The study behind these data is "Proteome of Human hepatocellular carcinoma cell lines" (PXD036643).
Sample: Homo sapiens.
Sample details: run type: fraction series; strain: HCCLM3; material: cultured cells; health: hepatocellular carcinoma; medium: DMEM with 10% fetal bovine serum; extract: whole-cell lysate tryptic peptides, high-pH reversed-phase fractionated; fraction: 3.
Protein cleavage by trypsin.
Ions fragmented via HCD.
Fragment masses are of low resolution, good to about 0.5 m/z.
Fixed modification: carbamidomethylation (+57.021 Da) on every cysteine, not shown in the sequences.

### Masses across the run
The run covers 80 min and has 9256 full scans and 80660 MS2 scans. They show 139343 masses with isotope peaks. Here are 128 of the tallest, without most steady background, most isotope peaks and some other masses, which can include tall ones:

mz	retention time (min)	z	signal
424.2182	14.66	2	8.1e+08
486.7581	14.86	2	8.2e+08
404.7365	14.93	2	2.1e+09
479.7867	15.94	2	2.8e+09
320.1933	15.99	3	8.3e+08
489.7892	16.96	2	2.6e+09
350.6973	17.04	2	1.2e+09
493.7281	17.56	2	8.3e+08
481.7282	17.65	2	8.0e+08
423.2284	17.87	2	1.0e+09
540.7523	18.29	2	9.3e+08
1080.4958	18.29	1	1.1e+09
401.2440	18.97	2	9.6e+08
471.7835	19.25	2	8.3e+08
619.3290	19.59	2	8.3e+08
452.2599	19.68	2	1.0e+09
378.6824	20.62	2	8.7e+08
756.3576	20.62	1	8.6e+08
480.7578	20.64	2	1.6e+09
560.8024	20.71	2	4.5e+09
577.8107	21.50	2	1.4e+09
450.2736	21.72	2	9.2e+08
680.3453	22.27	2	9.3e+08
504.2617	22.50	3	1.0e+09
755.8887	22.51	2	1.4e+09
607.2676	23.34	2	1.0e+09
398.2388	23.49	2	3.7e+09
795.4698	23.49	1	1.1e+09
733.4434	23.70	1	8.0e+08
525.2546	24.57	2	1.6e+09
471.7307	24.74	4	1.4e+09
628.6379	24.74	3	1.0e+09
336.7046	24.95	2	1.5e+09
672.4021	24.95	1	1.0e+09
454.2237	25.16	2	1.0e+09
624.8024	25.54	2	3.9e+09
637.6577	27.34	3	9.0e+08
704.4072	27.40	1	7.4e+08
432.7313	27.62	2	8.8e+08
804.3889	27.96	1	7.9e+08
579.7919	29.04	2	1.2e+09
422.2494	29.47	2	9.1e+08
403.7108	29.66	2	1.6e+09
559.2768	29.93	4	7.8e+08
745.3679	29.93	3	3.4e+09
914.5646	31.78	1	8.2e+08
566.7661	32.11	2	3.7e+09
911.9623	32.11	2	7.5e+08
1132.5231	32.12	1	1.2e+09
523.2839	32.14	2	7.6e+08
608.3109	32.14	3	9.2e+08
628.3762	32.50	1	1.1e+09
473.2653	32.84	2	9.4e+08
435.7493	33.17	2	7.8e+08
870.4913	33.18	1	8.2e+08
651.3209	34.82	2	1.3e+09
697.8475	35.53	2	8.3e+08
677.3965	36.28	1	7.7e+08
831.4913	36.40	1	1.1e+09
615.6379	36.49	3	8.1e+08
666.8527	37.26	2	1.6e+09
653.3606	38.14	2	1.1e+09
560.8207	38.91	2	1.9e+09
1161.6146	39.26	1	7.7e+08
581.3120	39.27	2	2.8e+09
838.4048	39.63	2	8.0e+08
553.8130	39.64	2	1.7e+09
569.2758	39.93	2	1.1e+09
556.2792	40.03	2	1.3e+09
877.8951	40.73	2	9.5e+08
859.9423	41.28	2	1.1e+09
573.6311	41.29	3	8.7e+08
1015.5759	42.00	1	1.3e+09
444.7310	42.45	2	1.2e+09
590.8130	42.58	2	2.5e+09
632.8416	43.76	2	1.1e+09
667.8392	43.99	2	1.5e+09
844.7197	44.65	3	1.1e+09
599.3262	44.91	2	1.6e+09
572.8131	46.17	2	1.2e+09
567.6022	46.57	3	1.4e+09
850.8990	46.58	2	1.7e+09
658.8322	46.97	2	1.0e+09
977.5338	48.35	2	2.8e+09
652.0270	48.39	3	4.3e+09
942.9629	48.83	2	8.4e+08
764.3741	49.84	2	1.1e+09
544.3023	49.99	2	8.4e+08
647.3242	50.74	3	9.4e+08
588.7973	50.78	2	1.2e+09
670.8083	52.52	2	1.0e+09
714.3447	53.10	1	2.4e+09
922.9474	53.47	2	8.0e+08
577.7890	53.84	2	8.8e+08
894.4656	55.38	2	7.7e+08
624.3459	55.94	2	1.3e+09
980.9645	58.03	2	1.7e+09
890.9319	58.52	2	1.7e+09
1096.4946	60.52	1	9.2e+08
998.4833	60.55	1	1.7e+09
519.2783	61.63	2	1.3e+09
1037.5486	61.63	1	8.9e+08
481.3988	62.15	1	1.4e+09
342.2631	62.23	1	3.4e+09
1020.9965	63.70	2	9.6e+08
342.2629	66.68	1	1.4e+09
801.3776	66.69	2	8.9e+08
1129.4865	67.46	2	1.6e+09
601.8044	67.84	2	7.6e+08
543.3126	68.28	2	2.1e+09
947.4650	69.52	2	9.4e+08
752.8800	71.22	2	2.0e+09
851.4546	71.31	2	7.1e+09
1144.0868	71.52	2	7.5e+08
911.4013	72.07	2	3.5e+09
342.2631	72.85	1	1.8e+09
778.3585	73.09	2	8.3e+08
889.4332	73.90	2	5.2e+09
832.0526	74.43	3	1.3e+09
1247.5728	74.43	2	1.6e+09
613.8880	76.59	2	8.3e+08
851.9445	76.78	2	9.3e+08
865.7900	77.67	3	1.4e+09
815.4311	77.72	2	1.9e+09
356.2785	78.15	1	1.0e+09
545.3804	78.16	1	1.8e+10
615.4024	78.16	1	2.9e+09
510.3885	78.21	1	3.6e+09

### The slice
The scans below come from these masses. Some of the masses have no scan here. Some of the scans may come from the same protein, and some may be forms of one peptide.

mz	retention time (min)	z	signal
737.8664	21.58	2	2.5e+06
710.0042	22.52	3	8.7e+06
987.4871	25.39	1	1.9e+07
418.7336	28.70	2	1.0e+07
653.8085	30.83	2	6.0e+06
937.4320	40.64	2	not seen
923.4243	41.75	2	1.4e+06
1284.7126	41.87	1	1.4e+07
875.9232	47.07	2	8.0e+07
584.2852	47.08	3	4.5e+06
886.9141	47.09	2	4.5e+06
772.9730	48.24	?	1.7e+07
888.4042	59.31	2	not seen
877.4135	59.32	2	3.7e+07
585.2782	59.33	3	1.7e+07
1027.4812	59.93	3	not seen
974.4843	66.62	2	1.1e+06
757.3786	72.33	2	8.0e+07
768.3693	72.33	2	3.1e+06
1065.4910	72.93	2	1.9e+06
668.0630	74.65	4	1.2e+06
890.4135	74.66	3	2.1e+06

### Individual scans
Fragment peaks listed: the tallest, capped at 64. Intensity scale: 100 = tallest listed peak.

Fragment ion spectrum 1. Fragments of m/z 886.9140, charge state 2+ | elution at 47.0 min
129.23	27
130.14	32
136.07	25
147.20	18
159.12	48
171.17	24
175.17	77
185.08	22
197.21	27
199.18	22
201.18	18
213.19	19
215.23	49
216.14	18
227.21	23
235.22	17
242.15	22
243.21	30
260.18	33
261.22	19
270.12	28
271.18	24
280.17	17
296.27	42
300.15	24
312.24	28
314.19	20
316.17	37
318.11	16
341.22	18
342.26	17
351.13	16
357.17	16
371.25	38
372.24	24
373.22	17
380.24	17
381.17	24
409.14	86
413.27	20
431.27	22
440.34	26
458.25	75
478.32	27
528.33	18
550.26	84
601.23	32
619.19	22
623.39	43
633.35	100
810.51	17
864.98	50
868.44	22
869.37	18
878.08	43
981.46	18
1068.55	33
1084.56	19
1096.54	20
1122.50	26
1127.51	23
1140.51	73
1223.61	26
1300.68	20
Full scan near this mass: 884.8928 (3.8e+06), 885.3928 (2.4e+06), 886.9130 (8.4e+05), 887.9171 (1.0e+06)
Interpretation: LTVVDTPGYGDAINCR with a sodium ion in place of a proton (+21.982 Da); the site is not settled, about even
Fragment assignments: 633.35 (y(5)), 550.26 (b(5)), 175.17 (y(1)), 1140.51 (b(11)), 215.23 (b(2)), 878.08 (precursor-H2O 2+), 623.39 (a(6)), 296.27 (b(3)-H2O), 197.21 (b(2)-H2O), 1223.61 (y(11)), 1122.50 (y(10)), 136.07 (Imm-Y), 431.27 (y(3)-H2O), 413.27 (b(4)), 314.19 (b(3)), 318.11 (y(2)-NH3)

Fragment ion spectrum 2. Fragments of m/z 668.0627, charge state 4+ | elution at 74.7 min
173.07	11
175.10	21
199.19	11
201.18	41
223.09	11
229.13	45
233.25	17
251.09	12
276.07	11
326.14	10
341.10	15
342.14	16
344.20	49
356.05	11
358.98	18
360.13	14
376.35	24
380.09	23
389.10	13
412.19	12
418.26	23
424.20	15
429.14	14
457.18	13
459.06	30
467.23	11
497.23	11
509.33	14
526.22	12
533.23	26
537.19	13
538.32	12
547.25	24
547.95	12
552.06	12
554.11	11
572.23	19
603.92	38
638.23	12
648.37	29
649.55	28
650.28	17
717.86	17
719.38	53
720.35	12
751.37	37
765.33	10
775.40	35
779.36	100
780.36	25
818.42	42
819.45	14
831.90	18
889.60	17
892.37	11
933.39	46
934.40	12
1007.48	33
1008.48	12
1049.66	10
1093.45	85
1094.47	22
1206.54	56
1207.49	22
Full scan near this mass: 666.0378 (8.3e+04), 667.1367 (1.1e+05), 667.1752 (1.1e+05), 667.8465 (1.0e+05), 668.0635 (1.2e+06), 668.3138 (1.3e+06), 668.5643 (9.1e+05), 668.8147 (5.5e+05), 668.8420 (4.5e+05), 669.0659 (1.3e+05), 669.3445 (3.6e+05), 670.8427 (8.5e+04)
Interpretation: LEHGDGGILDLDDILCDVADDKDR, almost certain
Fragment assignments: 779.36 (b(8)), 1093.45 (y(9)), 1206.54 (y(10)), 719.38 (y(6)), 933.39 (y(8)), 818.42 (y(7)), 603.92 (y(10) 2+), 775.40 (y(13) 2+), 1007.48 (b(10)), 648.37 (y(5)), 533.23 (y(4)), 780.36 (b(8) iso1), 547.25 (y(9) 2+), 380.09 (b(3)), 418.26 (y(3)), 1207.49 (y(10) iso1), 1094.47 (y(9) iso1), 175.10 (y(1)), 831.90 (y(14) 2+), 889.60 (y(15) 2+), 717.86 (y(12) 2+), 819.45 (y(7) iso1), 720.35 (y(6) iso1), 1008.48 (b(10) iso1), 934.40 (y(8) iso1), 892.37 (b(9)), 467.23 (y(8) 2+)

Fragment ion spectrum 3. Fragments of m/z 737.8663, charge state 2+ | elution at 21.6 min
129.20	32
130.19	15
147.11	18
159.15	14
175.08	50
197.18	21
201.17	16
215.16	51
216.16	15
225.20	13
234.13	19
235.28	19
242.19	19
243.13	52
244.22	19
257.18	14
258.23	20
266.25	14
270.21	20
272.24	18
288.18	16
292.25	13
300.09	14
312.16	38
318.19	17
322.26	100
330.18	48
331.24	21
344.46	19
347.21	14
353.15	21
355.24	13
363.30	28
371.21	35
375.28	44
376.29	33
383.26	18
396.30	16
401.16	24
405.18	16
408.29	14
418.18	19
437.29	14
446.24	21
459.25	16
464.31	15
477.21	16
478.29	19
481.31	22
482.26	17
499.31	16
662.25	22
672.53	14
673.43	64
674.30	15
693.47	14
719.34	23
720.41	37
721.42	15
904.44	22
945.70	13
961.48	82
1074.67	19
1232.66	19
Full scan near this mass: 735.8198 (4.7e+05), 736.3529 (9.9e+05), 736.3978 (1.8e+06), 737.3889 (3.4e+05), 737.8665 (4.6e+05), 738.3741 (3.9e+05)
Interpretation: IESAIGGNAYQHSK, almost certain
Fragment assignments: 961.48 (y(9)), 243.13 (b(2)), 215.16 (a(2)), 330.18 (b(3)), 312.16 (b(3)-H2O), 371.21 (y(3)), 129.20 (y(1)-H2O), 401.16 (b(4)), 481.31 (y(9) 2+ or y(4)-H2O), 904.44 (y(8)), 662.25 (y(5)), 353.15 (y(3)-H2O), 234.13 (y(2)), 1074.67 (y(10)), 1232.66 (y(12)), 383.26 (b(4)-H2O), 147.11 (y(1)), 499.31 (y(4)), 225.20 (b(2)-H2O)

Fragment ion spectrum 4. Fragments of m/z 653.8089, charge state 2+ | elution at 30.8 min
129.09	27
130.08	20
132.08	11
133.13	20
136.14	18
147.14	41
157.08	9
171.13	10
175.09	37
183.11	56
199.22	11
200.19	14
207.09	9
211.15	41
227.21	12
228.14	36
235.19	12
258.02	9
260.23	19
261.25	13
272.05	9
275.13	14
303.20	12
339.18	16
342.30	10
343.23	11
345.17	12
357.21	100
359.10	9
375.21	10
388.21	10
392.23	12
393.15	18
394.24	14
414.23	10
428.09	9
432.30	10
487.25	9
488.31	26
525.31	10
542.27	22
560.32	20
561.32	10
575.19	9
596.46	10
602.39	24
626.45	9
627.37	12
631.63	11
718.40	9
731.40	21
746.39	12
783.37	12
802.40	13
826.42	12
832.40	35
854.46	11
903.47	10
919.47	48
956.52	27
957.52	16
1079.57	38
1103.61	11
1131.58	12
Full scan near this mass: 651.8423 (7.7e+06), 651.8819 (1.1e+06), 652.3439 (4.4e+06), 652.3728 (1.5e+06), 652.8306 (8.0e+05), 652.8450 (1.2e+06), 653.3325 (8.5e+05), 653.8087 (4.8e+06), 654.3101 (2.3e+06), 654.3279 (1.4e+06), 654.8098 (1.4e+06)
Interpretation: LNCSTENMPIK, almost certain
Fragment assignments: 357.21 (y(3)), 919.47 (y(8)), 211.15 (b(2)-NH3), 147.14 (y(1)), 1079.57 (y(9)), 228.14 (b(2)), 832.40 (y(7)), 129.09 (y(1)-H2O), 488.31 (y(4)), 602.39 (y(5)), 731.40 (y(6)), 260.23 (y(2)), 339.18 (y(3)-H2O), 200.19 (a(2)), 802.40 (b(7)-NH3), 388.21 (b(3))

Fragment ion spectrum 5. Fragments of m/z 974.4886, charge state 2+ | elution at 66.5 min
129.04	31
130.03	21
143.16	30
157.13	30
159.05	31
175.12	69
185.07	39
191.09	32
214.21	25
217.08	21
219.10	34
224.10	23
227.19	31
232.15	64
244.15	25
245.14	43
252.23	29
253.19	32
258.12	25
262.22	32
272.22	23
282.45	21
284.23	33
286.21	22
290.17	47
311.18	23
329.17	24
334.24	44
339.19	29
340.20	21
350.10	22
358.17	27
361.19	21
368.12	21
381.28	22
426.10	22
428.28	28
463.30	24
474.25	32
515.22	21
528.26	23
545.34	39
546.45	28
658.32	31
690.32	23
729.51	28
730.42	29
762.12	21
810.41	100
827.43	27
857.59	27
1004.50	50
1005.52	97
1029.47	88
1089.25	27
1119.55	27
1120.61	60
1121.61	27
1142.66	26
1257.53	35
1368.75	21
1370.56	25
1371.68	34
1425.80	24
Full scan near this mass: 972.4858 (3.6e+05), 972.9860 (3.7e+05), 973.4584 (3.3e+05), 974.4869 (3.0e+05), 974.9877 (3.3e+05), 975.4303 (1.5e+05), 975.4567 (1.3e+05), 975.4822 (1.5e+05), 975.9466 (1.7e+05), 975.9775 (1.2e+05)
Interpretation: SPGSPPGPELPIETALDDR, highly likely
Fragment assignments: 810.41 (y(15) 2+), 1029.47 (y(9)), 175.12 (y(1)), 290.17 (y(2)), 185.07 (b(2)), 157.13 (a(2)), 1142.66 (y(10)), 214.21 (a(3)), 1425.80 (y(13)), 329.17 (b(4)), 272.22 (y(2)-H2O), 690.32 (y(6)), 311.18 (b(4)-H2O), 224.10 (b(3)-H2O), 426.10 (b(5)), 515.22 (y(9) 2+), 1368.75 (y(12)), 762.12 (y(14) 2+)

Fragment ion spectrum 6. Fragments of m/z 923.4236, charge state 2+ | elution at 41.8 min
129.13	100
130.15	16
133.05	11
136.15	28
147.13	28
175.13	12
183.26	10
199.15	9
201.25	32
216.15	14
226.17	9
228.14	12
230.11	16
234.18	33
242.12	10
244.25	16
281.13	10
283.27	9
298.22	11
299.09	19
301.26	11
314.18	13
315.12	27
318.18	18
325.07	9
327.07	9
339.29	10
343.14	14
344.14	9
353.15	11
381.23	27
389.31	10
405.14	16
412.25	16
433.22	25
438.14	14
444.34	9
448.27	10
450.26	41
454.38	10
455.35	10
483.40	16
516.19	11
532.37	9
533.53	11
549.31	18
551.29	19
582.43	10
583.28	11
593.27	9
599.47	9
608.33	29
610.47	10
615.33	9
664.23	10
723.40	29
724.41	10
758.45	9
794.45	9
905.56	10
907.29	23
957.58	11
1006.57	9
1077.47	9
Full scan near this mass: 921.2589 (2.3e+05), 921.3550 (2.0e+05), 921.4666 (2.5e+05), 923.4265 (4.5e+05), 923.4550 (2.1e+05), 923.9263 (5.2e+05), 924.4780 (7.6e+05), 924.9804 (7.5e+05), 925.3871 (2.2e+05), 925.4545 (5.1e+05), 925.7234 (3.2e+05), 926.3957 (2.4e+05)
Interpretation: DKGSQVCNYAN[Deamidated]GGLFSK, almost certain
Fragment assignments: 129.13 (y(1)-H2O), 234.18 (y(2)), 723.40 (y(7)), 608.33 (y(6)), 136.15 (Imm-Y), 147.13 (y(1)), 381.23 (y(3)), 551.29 (y(5)), 244.25 (b(2)), 216.15 (a(2) or y(2)-H2O), 957.58 (y(9)), 516.19 (b(5)), 301.26 (b(3)), 724.41 (y(7) iso1), 794.45 (y(8)), 615.33 (b(6)), 226.17 (b(2)-H2O)

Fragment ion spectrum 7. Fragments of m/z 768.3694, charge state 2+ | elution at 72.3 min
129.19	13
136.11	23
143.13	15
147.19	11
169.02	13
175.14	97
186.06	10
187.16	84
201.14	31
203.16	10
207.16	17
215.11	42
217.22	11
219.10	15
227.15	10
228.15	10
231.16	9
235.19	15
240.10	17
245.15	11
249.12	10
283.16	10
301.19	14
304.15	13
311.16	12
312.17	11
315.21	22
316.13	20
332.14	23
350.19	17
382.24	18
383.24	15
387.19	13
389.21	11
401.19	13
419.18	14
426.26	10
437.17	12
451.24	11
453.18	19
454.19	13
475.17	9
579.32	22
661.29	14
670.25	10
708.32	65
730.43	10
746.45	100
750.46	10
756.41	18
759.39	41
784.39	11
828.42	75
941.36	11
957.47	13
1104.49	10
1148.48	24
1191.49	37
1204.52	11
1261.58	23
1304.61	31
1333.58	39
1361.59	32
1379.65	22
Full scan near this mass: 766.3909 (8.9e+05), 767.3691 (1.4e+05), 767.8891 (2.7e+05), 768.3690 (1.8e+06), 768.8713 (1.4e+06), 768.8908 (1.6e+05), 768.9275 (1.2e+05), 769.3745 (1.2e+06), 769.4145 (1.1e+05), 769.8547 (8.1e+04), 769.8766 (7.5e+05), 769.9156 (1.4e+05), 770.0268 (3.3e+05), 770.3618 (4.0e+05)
Interpretation: unassigned

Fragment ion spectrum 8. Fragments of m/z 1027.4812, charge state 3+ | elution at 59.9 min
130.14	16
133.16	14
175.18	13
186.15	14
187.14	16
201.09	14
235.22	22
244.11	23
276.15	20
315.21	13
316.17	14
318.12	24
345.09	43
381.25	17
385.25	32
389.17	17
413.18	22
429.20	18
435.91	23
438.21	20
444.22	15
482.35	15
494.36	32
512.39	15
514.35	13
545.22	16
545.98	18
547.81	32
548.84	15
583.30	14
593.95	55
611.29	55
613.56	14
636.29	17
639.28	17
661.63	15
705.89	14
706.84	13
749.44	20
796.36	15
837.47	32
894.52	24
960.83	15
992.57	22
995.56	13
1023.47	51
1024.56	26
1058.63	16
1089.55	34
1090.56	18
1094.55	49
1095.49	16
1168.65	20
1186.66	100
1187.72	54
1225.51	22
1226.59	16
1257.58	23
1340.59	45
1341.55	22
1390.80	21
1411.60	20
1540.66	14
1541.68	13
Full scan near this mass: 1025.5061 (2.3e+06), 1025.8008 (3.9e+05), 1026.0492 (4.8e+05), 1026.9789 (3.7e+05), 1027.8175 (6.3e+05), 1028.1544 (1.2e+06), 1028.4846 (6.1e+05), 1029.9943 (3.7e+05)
Interpretation: [Acetyl]-VSRPEPEGEAMDAELAVAPPGCSHLGSFK, almost certain
Fragment assignments: 1186.66 (y(11)), 593.95 (y(11) 2+), 611.29 (b(5)), 1187.72 (y(11) iso1), 1023.47 (b(9)), 1094.55 (b(10)), 1340.59 (b(12)), 1089.55 (y(10)), 547.81 (b(10) 2+), 385.25 (b(3)), 837.47 (b(7)), 1024.56 (b(9) iso1), 894.52 (b(8)), 1257.58 (y(12)), 1341.55 (b(12) iso1), 1225.51 (b(11)), 992.57 (y(9)), 1411.60 (b(13)), 438.21 (y(4)), 276.15 (y(5) 2+ or y(2)-H2O), 1168.65 (y(11)-H2O), 1090.56 (y(10) iso1), 381.25 (y(3)), 1095.49 (b(10) iso1), 1226.59 (b(11) iso1), 545.22 (y(10) 2+), 130.14 (y(1)-NH3), 482.35 (b(4)), 512.39 (b(9) 2+), 1540.66 (b(14)), 201.09 (a(2)), 613.56 (b(11) 2+ or y(18)-H2O 3+), 583.30 (a(5)), 1541.68 (b(14) iso1), 514.35 (y(15) 3+)

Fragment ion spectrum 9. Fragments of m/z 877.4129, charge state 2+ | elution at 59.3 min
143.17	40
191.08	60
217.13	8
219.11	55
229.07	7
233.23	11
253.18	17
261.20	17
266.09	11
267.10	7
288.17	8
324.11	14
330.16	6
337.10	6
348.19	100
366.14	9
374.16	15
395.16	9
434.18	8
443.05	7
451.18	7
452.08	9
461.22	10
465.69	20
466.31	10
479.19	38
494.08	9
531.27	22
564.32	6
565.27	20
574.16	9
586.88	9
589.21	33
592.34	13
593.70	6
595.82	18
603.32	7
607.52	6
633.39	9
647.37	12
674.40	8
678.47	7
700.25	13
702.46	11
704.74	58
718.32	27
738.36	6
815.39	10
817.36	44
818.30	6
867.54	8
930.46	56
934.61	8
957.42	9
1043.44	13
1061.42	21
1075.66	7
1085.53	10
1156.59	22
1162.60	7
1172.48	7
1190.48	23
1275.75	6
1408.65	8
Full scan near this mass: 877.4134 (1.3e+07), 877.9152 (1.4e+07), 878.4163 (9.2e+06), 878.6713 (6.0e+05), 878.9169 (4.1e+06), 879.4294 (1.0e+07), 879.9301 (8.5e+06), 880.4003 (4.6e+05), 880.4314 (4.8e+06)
Interpretation: SMEMLVEHQAHDILT, almost certain
Fragment assignments: 348.19 (b(3)), 191.08 (a(2)), 704.74 (b(12) 2+), 219.11 (b(2)), 479.19 (b(4)), 1156.59 (b(10)), 592.34 (b(5)), 647.37 (b(11) 2+), 233.23 (y(2)), 1085.53 (b(9)), 461.22 (b(4)-H2O or y(4)), 957.42 (b(8)), 574.16 (b(5)-H2O), 934.61 (y(8)), 1408.65 (b(12)), 1162.60 (y(10)), 451.18 (a(4)), 564.32 (a(5)), 330.16 (b(3)-H2O), 1275.75 (y(11))

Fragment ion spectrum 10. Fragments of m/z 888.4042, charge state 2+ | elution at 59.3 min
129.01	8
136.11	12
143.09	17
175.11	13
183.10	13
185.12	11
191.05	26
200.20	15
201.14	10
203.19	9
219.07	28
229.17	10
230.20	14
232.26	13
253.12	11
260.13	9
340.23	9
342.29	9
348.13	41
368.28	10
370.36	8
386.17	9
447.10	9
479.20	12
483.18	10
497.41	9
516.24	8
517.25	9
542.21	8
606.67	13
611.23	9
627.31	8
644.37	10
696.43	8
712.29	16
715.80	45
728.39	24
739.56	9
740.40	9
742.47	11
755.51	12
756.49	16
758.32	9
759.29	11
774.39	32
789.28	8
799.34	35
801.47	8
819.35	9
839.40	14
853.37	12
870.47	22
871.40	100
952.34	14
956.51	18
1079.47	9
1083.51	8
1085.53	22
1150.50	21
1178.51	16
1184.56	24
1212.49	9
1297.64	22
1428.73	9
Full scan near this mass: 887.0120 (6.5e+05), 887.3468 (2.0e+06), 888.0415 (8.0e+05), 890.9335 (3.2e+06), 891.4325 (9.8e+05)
Relative to scan 9, this peptide measures about 21.98 Da heavier. Shared peaks include that scan's b(2), b(3) and b(4). Moved by the same mass, divided by the ion's charge: scan 9's b(12) 2+ to 715.80, y(8) to 956.51, y(10) to 1184.56, y(11) to 1297.64.
Interpretation: SMEMLVEHQAHDILT with a sodium ion in place of a proton (+21.982 Da) (unlocalised), highly likely
Fragment assignments: 715.80 (b(12) 2+), 348.13 (b(3)), 219.07 (b(2)), 191.05 (a(2)), 1184.56 (y(10)), 1085.53 (y(9) or b(9)), 1297.64 (y(11)), 956.51 (y(8)), 479.20 (b(4)), 483.18 (y(4)), 819.35 (y(7)), 1428.73 (y(12))

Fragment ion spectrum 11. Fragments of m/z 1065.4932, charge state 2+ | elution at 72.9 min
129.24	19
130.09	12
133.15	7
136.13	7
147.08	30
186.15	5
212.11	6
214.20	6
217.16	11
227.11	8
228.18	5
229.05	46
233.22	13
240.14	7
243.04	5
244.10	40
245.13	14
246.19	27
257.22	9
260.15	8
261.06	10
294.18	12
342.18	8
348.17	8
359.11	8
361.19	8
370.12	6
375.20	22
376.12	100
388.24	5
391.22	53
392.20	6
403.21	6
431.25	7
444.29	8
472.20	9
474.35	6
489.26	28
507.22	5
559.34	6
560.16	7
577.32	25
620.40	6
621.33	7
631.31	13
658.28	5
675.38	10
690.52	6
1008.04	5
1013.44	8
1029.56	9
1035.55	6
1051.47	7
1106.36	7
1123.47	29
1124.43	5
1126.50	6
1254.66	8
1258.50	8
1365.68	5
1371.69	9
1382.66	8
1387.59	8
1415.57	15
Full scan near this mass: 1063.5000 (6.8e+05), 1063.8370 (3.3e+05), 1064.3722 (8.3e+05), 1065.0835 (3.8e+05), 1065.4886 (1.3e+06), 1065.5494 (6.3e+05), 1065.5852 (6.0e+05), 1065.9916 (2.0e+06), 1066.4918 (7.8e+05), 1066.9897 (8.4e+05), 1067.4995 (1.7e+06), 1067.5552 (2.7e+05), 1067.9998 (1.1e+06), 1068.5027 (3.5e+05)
Interpretation: DQMQQQLNDYEQLLDVK with a sodium ion in place of a proton (+21.982 Da) (unlocalised), highly likely
Fragment assignments: 244.10 (b(2)), 147.08 (y(1)), 1123.47 (b(9)), 246.19 (y(2)), 375.20 (b(3)), 1415.57 (b(11)), 631.31 (b(5)), 1371.69 (y(11)), 1387.59 (a(11)), 361.19 (y(3)), 1258.50 (y(10) or a(10)), 227.11 (b(2)-NH3), 1106.36 (b(9)-NH3), 136.13 (Imm-Y), 1126.50 (y(9)-H2O), 474.35 (y(4)), 1008.04 (y(16) 2+), 1124.43 (b(9) iso1)

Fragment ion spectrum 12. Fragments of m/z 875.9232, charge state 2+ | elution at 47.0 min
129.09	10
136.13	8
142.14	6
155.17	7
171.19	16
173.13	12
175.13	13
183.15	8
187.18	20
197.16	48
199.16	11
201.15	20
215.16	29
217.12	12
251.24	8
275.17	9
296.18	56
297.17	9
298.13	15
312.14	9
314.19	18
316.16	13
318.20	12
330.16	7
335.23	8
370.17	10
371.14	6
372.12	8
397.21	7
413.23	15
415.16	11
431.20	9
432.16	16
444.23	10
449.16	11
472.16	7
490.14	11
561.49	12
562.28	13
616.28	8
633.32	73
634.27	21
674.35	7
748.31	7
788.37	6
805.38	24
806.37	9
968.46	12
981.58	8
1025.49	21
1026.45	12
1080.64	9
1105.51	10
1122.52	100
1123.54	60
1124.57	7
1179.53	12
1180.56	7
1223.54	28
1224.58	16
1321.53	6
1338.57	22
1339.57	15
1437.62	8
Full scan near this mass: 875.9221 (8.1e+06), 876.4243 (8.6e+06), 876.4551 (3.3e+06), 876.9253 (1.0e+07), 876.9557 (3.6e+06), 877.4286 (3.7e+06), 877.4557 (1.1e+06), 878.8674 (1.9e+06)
Interpretation: LTVVDTPGYGDAINCR, almost certain
Fragment assignments: 1122.52 (y(10)), 633.32 (y(5)), 1123.54 (y(10) iso1), 296.18 (b(3)-H2O), 197.16 (b(2)-H2O), 215.16 (b(2)), 1223.54 (y(11)), 805.38 (y(7)), 1338.57 (y(12)), 1025.49 (y(9)), 634.27 (y(5) iso1), 187.18 (a(2)), 314.19 (b(3)), 432.16 (y(3)-NH3), 1224.58 (y(11) iso1), 413.23 (b(4)), 1339.57 (y(12) iso1), 562.28 (y(4)), 175.13 (y(1)), 318.20 (y(2)-NH3), 968.46 (y(8)), 1026.45 (y(9) iso1), 449.16 (y(3)), 1105.51 (y(10)-NH3), 431.20 (y(3)-H2O), 806.37 (y(7) iso1), 136.13 (Imm-Y), 616.28 (y(5)-NH3), 1437.62 (y(13)), 335.23 (y(2)), 748.31 (y(6)), 1321.53 (y(12)-NH3), 788.37 (y(7)-NH3)

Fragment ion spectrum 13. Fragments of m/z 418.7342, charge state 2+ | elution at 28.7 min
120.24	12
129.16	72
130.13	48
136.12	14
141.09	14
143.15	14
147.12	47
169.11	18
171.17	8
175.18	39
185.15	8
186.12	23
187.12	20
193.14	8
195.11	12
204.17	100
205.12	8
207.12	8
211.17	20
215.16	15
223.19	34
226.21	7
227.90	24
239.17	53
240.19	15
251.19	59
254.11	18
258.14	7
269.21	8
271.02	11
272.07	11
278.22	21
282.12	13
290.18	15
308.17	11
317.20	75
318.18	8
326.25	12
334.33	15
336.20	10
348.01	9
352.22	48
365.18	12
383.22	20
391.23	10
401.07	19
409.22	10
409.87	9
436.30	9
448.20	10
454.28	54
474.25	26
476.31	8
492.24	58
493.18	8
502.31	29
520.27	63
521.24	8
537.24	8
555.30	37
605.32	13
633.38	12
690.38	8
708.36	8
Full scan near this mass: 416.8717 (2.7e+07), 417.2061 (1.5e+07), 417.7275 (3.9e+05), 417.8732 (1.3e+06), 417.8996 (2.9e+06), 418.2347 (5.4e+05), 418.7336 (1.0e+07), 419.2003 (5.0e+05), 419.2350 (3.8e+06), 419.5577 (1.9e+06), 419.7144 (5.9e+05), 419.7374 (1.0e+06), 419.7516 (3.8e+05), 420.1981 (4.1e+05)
Interpretation: EAYRIGK, about even
Fragment assignments: 204.17 (y(2)), 317.20 (y(3)), 129.16 (y(1)-H2O), 520.27 (b(4)), 147.12 (y(1)), 502.31 (b(4)-H2O), 186.12 (y(2)-H2O), 136.12 (Imm-Y), 633.38 (b(5)), 336.20 (a(3)), 409.87 (precursor-H2O 2+), 521.24 (b(4) iso1), 690.38 (b(6))

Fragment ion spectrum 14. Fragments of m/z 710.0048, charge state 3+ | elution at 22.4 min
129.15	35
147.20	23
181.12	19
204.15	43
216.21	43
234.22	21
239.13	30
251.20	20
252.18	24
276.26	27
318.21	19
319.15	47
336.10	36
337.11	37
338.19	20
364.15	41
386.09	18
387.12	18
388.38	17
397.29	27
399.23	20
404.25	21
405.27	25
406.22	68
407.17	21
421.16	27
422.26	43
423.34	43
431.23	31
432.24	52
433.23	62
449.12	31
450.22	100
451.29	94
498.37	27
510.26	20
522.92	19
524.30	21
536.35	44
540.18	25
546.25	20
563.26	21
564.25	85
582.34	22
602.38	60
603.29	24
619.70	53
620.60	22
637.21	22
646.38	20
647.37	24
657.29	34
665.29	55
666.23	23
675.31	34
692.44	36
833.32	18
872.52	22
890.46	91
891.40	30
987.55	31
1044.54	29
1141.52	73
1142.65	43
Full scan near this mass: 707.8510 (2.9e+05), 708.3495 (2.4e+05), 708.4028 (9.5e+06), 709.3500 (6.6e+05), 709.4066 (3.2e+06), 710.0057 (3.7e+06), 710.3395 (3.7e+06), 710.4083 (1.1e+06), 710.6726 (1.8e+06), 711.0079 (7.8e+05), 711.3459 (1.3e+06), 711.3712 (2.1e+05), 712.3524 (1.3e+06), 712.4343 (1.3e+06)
Interpretation: none found

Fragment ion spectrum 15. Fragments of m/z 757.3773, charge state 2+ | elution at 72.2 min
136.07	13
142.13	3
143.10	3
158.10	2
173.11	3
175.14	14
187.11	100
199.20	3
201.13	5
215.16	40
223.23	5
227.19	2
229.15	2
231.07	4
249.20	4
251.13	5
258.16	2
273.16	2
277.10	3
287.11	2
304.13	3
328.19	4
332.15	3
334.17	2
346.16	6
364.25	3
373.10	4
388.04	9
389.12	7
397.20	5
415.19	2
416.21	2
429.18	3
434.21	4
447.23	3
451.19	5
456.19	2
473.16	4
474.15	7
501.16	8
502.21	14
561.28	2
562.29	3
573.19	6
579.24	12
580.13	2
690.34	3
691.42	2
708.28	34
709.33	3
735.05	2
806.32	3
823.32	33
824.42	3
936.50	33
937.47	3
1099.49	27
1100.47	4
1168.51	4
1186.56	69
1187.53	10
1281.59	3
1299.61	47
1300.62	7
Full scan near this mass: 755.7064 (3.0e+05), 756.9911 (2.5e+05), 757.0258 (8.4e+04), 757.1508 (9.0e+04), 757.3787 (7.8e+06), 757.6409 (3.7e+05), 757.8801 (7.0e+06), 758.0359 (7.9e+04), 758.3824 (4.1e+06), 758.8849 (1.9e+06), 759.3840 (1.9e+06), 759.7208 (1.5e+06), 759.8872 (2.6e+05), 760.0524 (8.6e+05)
Interpretation: TIISYIDEQFER, almost certain
Fragment assignments: 187.11 (a(2)), 1186.56 (y(9)), 1299.61 (y(10)), 215.16 (b(2)), 708.28 (y(5)), 823.32 (y(6)), 936.50 (y(7)), 1099.49 (y(8)), 175.14 (y(1)), 136.07 (Imm-Y), 579.24 (y(4)), 1187.53 (y(9) iso1), 1300.62 (y(10) iso1), 397.20 (b(4)-H2O), 451.19 (y(3)), 328.19 (b(3)), 1168.51 (y(9)-H2O), 434.21 (y(3)-NH3), 1100.47 (y(8) iso1), 690.34 (y(5)-H2O), 709.33 (y(5) iso1), 562.29 (y(4)-NH3), 824.42 (y(6) iso1), 304.13 (y(2)), 1281.59 (y(10)-H2O), 937.47 (y(7) iso1), 415.19 (b(4)), 158.10 (y(1)-NH3), 287.11 (y(2)-NH3), 580.13 (y(4) iso1)

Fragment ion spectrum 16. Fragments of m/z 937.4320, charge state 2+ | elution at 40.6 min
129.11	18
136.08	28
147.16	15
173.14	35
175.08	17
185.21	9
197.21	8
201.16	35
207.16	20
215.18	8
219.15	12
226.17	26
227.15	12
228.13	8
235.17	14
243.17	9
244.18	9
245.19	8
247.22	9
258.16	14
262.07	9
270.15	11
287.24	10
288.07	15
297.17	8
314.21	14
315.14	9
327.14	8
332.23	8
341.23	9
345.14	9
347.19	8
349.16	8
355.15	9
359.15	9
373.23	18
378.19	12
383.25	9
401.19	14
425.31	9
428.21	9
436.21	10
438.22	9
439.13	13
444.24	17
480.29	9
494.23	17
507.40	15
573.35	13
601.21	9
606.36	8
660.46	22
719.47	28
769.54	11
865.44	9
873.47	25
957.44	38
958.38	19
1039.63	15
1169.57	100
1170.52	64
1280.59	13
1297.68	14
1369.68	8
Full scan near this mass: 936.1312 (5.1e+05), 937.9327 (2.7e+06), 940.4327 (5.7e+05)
Interpretation: SLMSSAQPDTSYVASSSR, almost certain
Fragment assignments: 1169.57 (y(11)), 1170.52 (y(11) iso1), 957.44 (y(9)), 201.16 (b(2)), 173.14 (a(2)), 136.08 (Imm-Y), 958.38 (y(9) iso1), 175.08 (y(1)), 507.40 (y(5)), 314.21 (b(3)-H2O), 401.19 (b(4)-H2O), 1297.68 (y(12)), 1280.59 (y(12)-NH3), 769.54 (y(7)), 436.21 (y(4)), 244.18 (y(2)-H2O), 262.07 (y(2)), 332.23 (b(3)), 606.36 (y(6)), 349.16 (y(3))

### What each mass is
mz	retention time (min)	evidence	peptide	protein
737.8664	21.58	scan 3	IESAIGGNAYQHSK	DYNLT1
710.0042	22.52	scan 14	no label	-
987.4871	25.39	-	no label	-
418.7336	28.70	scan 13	EAYRIGK (only a guess)	N4BP2, if the peptide is right
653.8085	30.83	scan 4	LNCSTENMPIK	EIF2S1
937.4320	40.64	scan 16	SLMSSAQPDTSYVASSSR	WRAP53
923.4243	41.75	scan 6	DKGSQVCNYAN[Deamidated]GGLFSK	MIGA1
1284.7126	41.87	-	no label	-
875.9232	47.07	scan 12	LTVVDTPGYGDAINCR	SEPTIN2
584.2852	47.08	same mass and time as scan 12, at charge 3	LTVVDTPGYGDAINCR	SEPTIN2
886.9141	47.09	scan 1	LTVVDTPGYGDAINCR with a sodium ion in place of a proton (+21.982 Da) (unlocalised) (only a guess)	SEPTIN2, if the peptide is right
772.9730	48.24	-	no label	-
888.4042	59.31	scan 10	SMEMLVEHQAHDILT + a sodium ion in place of a proton (+21.982 Da) (site open)	PSMD13
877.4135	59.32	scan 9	SMEMLVEHQAHDILT	PSMD13
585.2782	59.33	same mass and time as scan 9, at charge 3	SMEMLVEHQAHDILT	PSMD13
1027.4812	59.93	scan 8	[Acetyl]-VSRPEPEGEAMDAELAVAPPGCSHLGSFK	USP22
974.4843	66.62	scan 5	SPGSPPGPELPIETALDDR	PARD3
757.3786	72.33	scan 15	TIISYIDEQFER	SEPTIN2
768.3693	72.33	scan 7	no label	-
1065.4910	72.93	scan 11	DQMQQQLNDYEQLLDVK + a sodium ion in place of a proton (+21.982 Da) (site open)	LMNB1
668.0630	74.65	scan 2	LEHGDGGILDLDDILCDVADDKDR	PARD3
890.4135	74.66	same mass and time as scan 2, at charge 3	LEHGDGGILDLDDILCDVADDKDR	PARD3

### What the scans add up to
- Scans 2 and 5: 2 peptides of Partitioning defective 3 homolog (PARD3, Q8TEW0). These scans cover residues 51-74 and 692-710 of its 1356 residues.
- Scans 12 and 15: 2 peptides of Septin-2 (SEPTIN2, Q15019). These scans cover residues 97-112 and 117-128 of its 361 residues. Scan 1 may belong here too.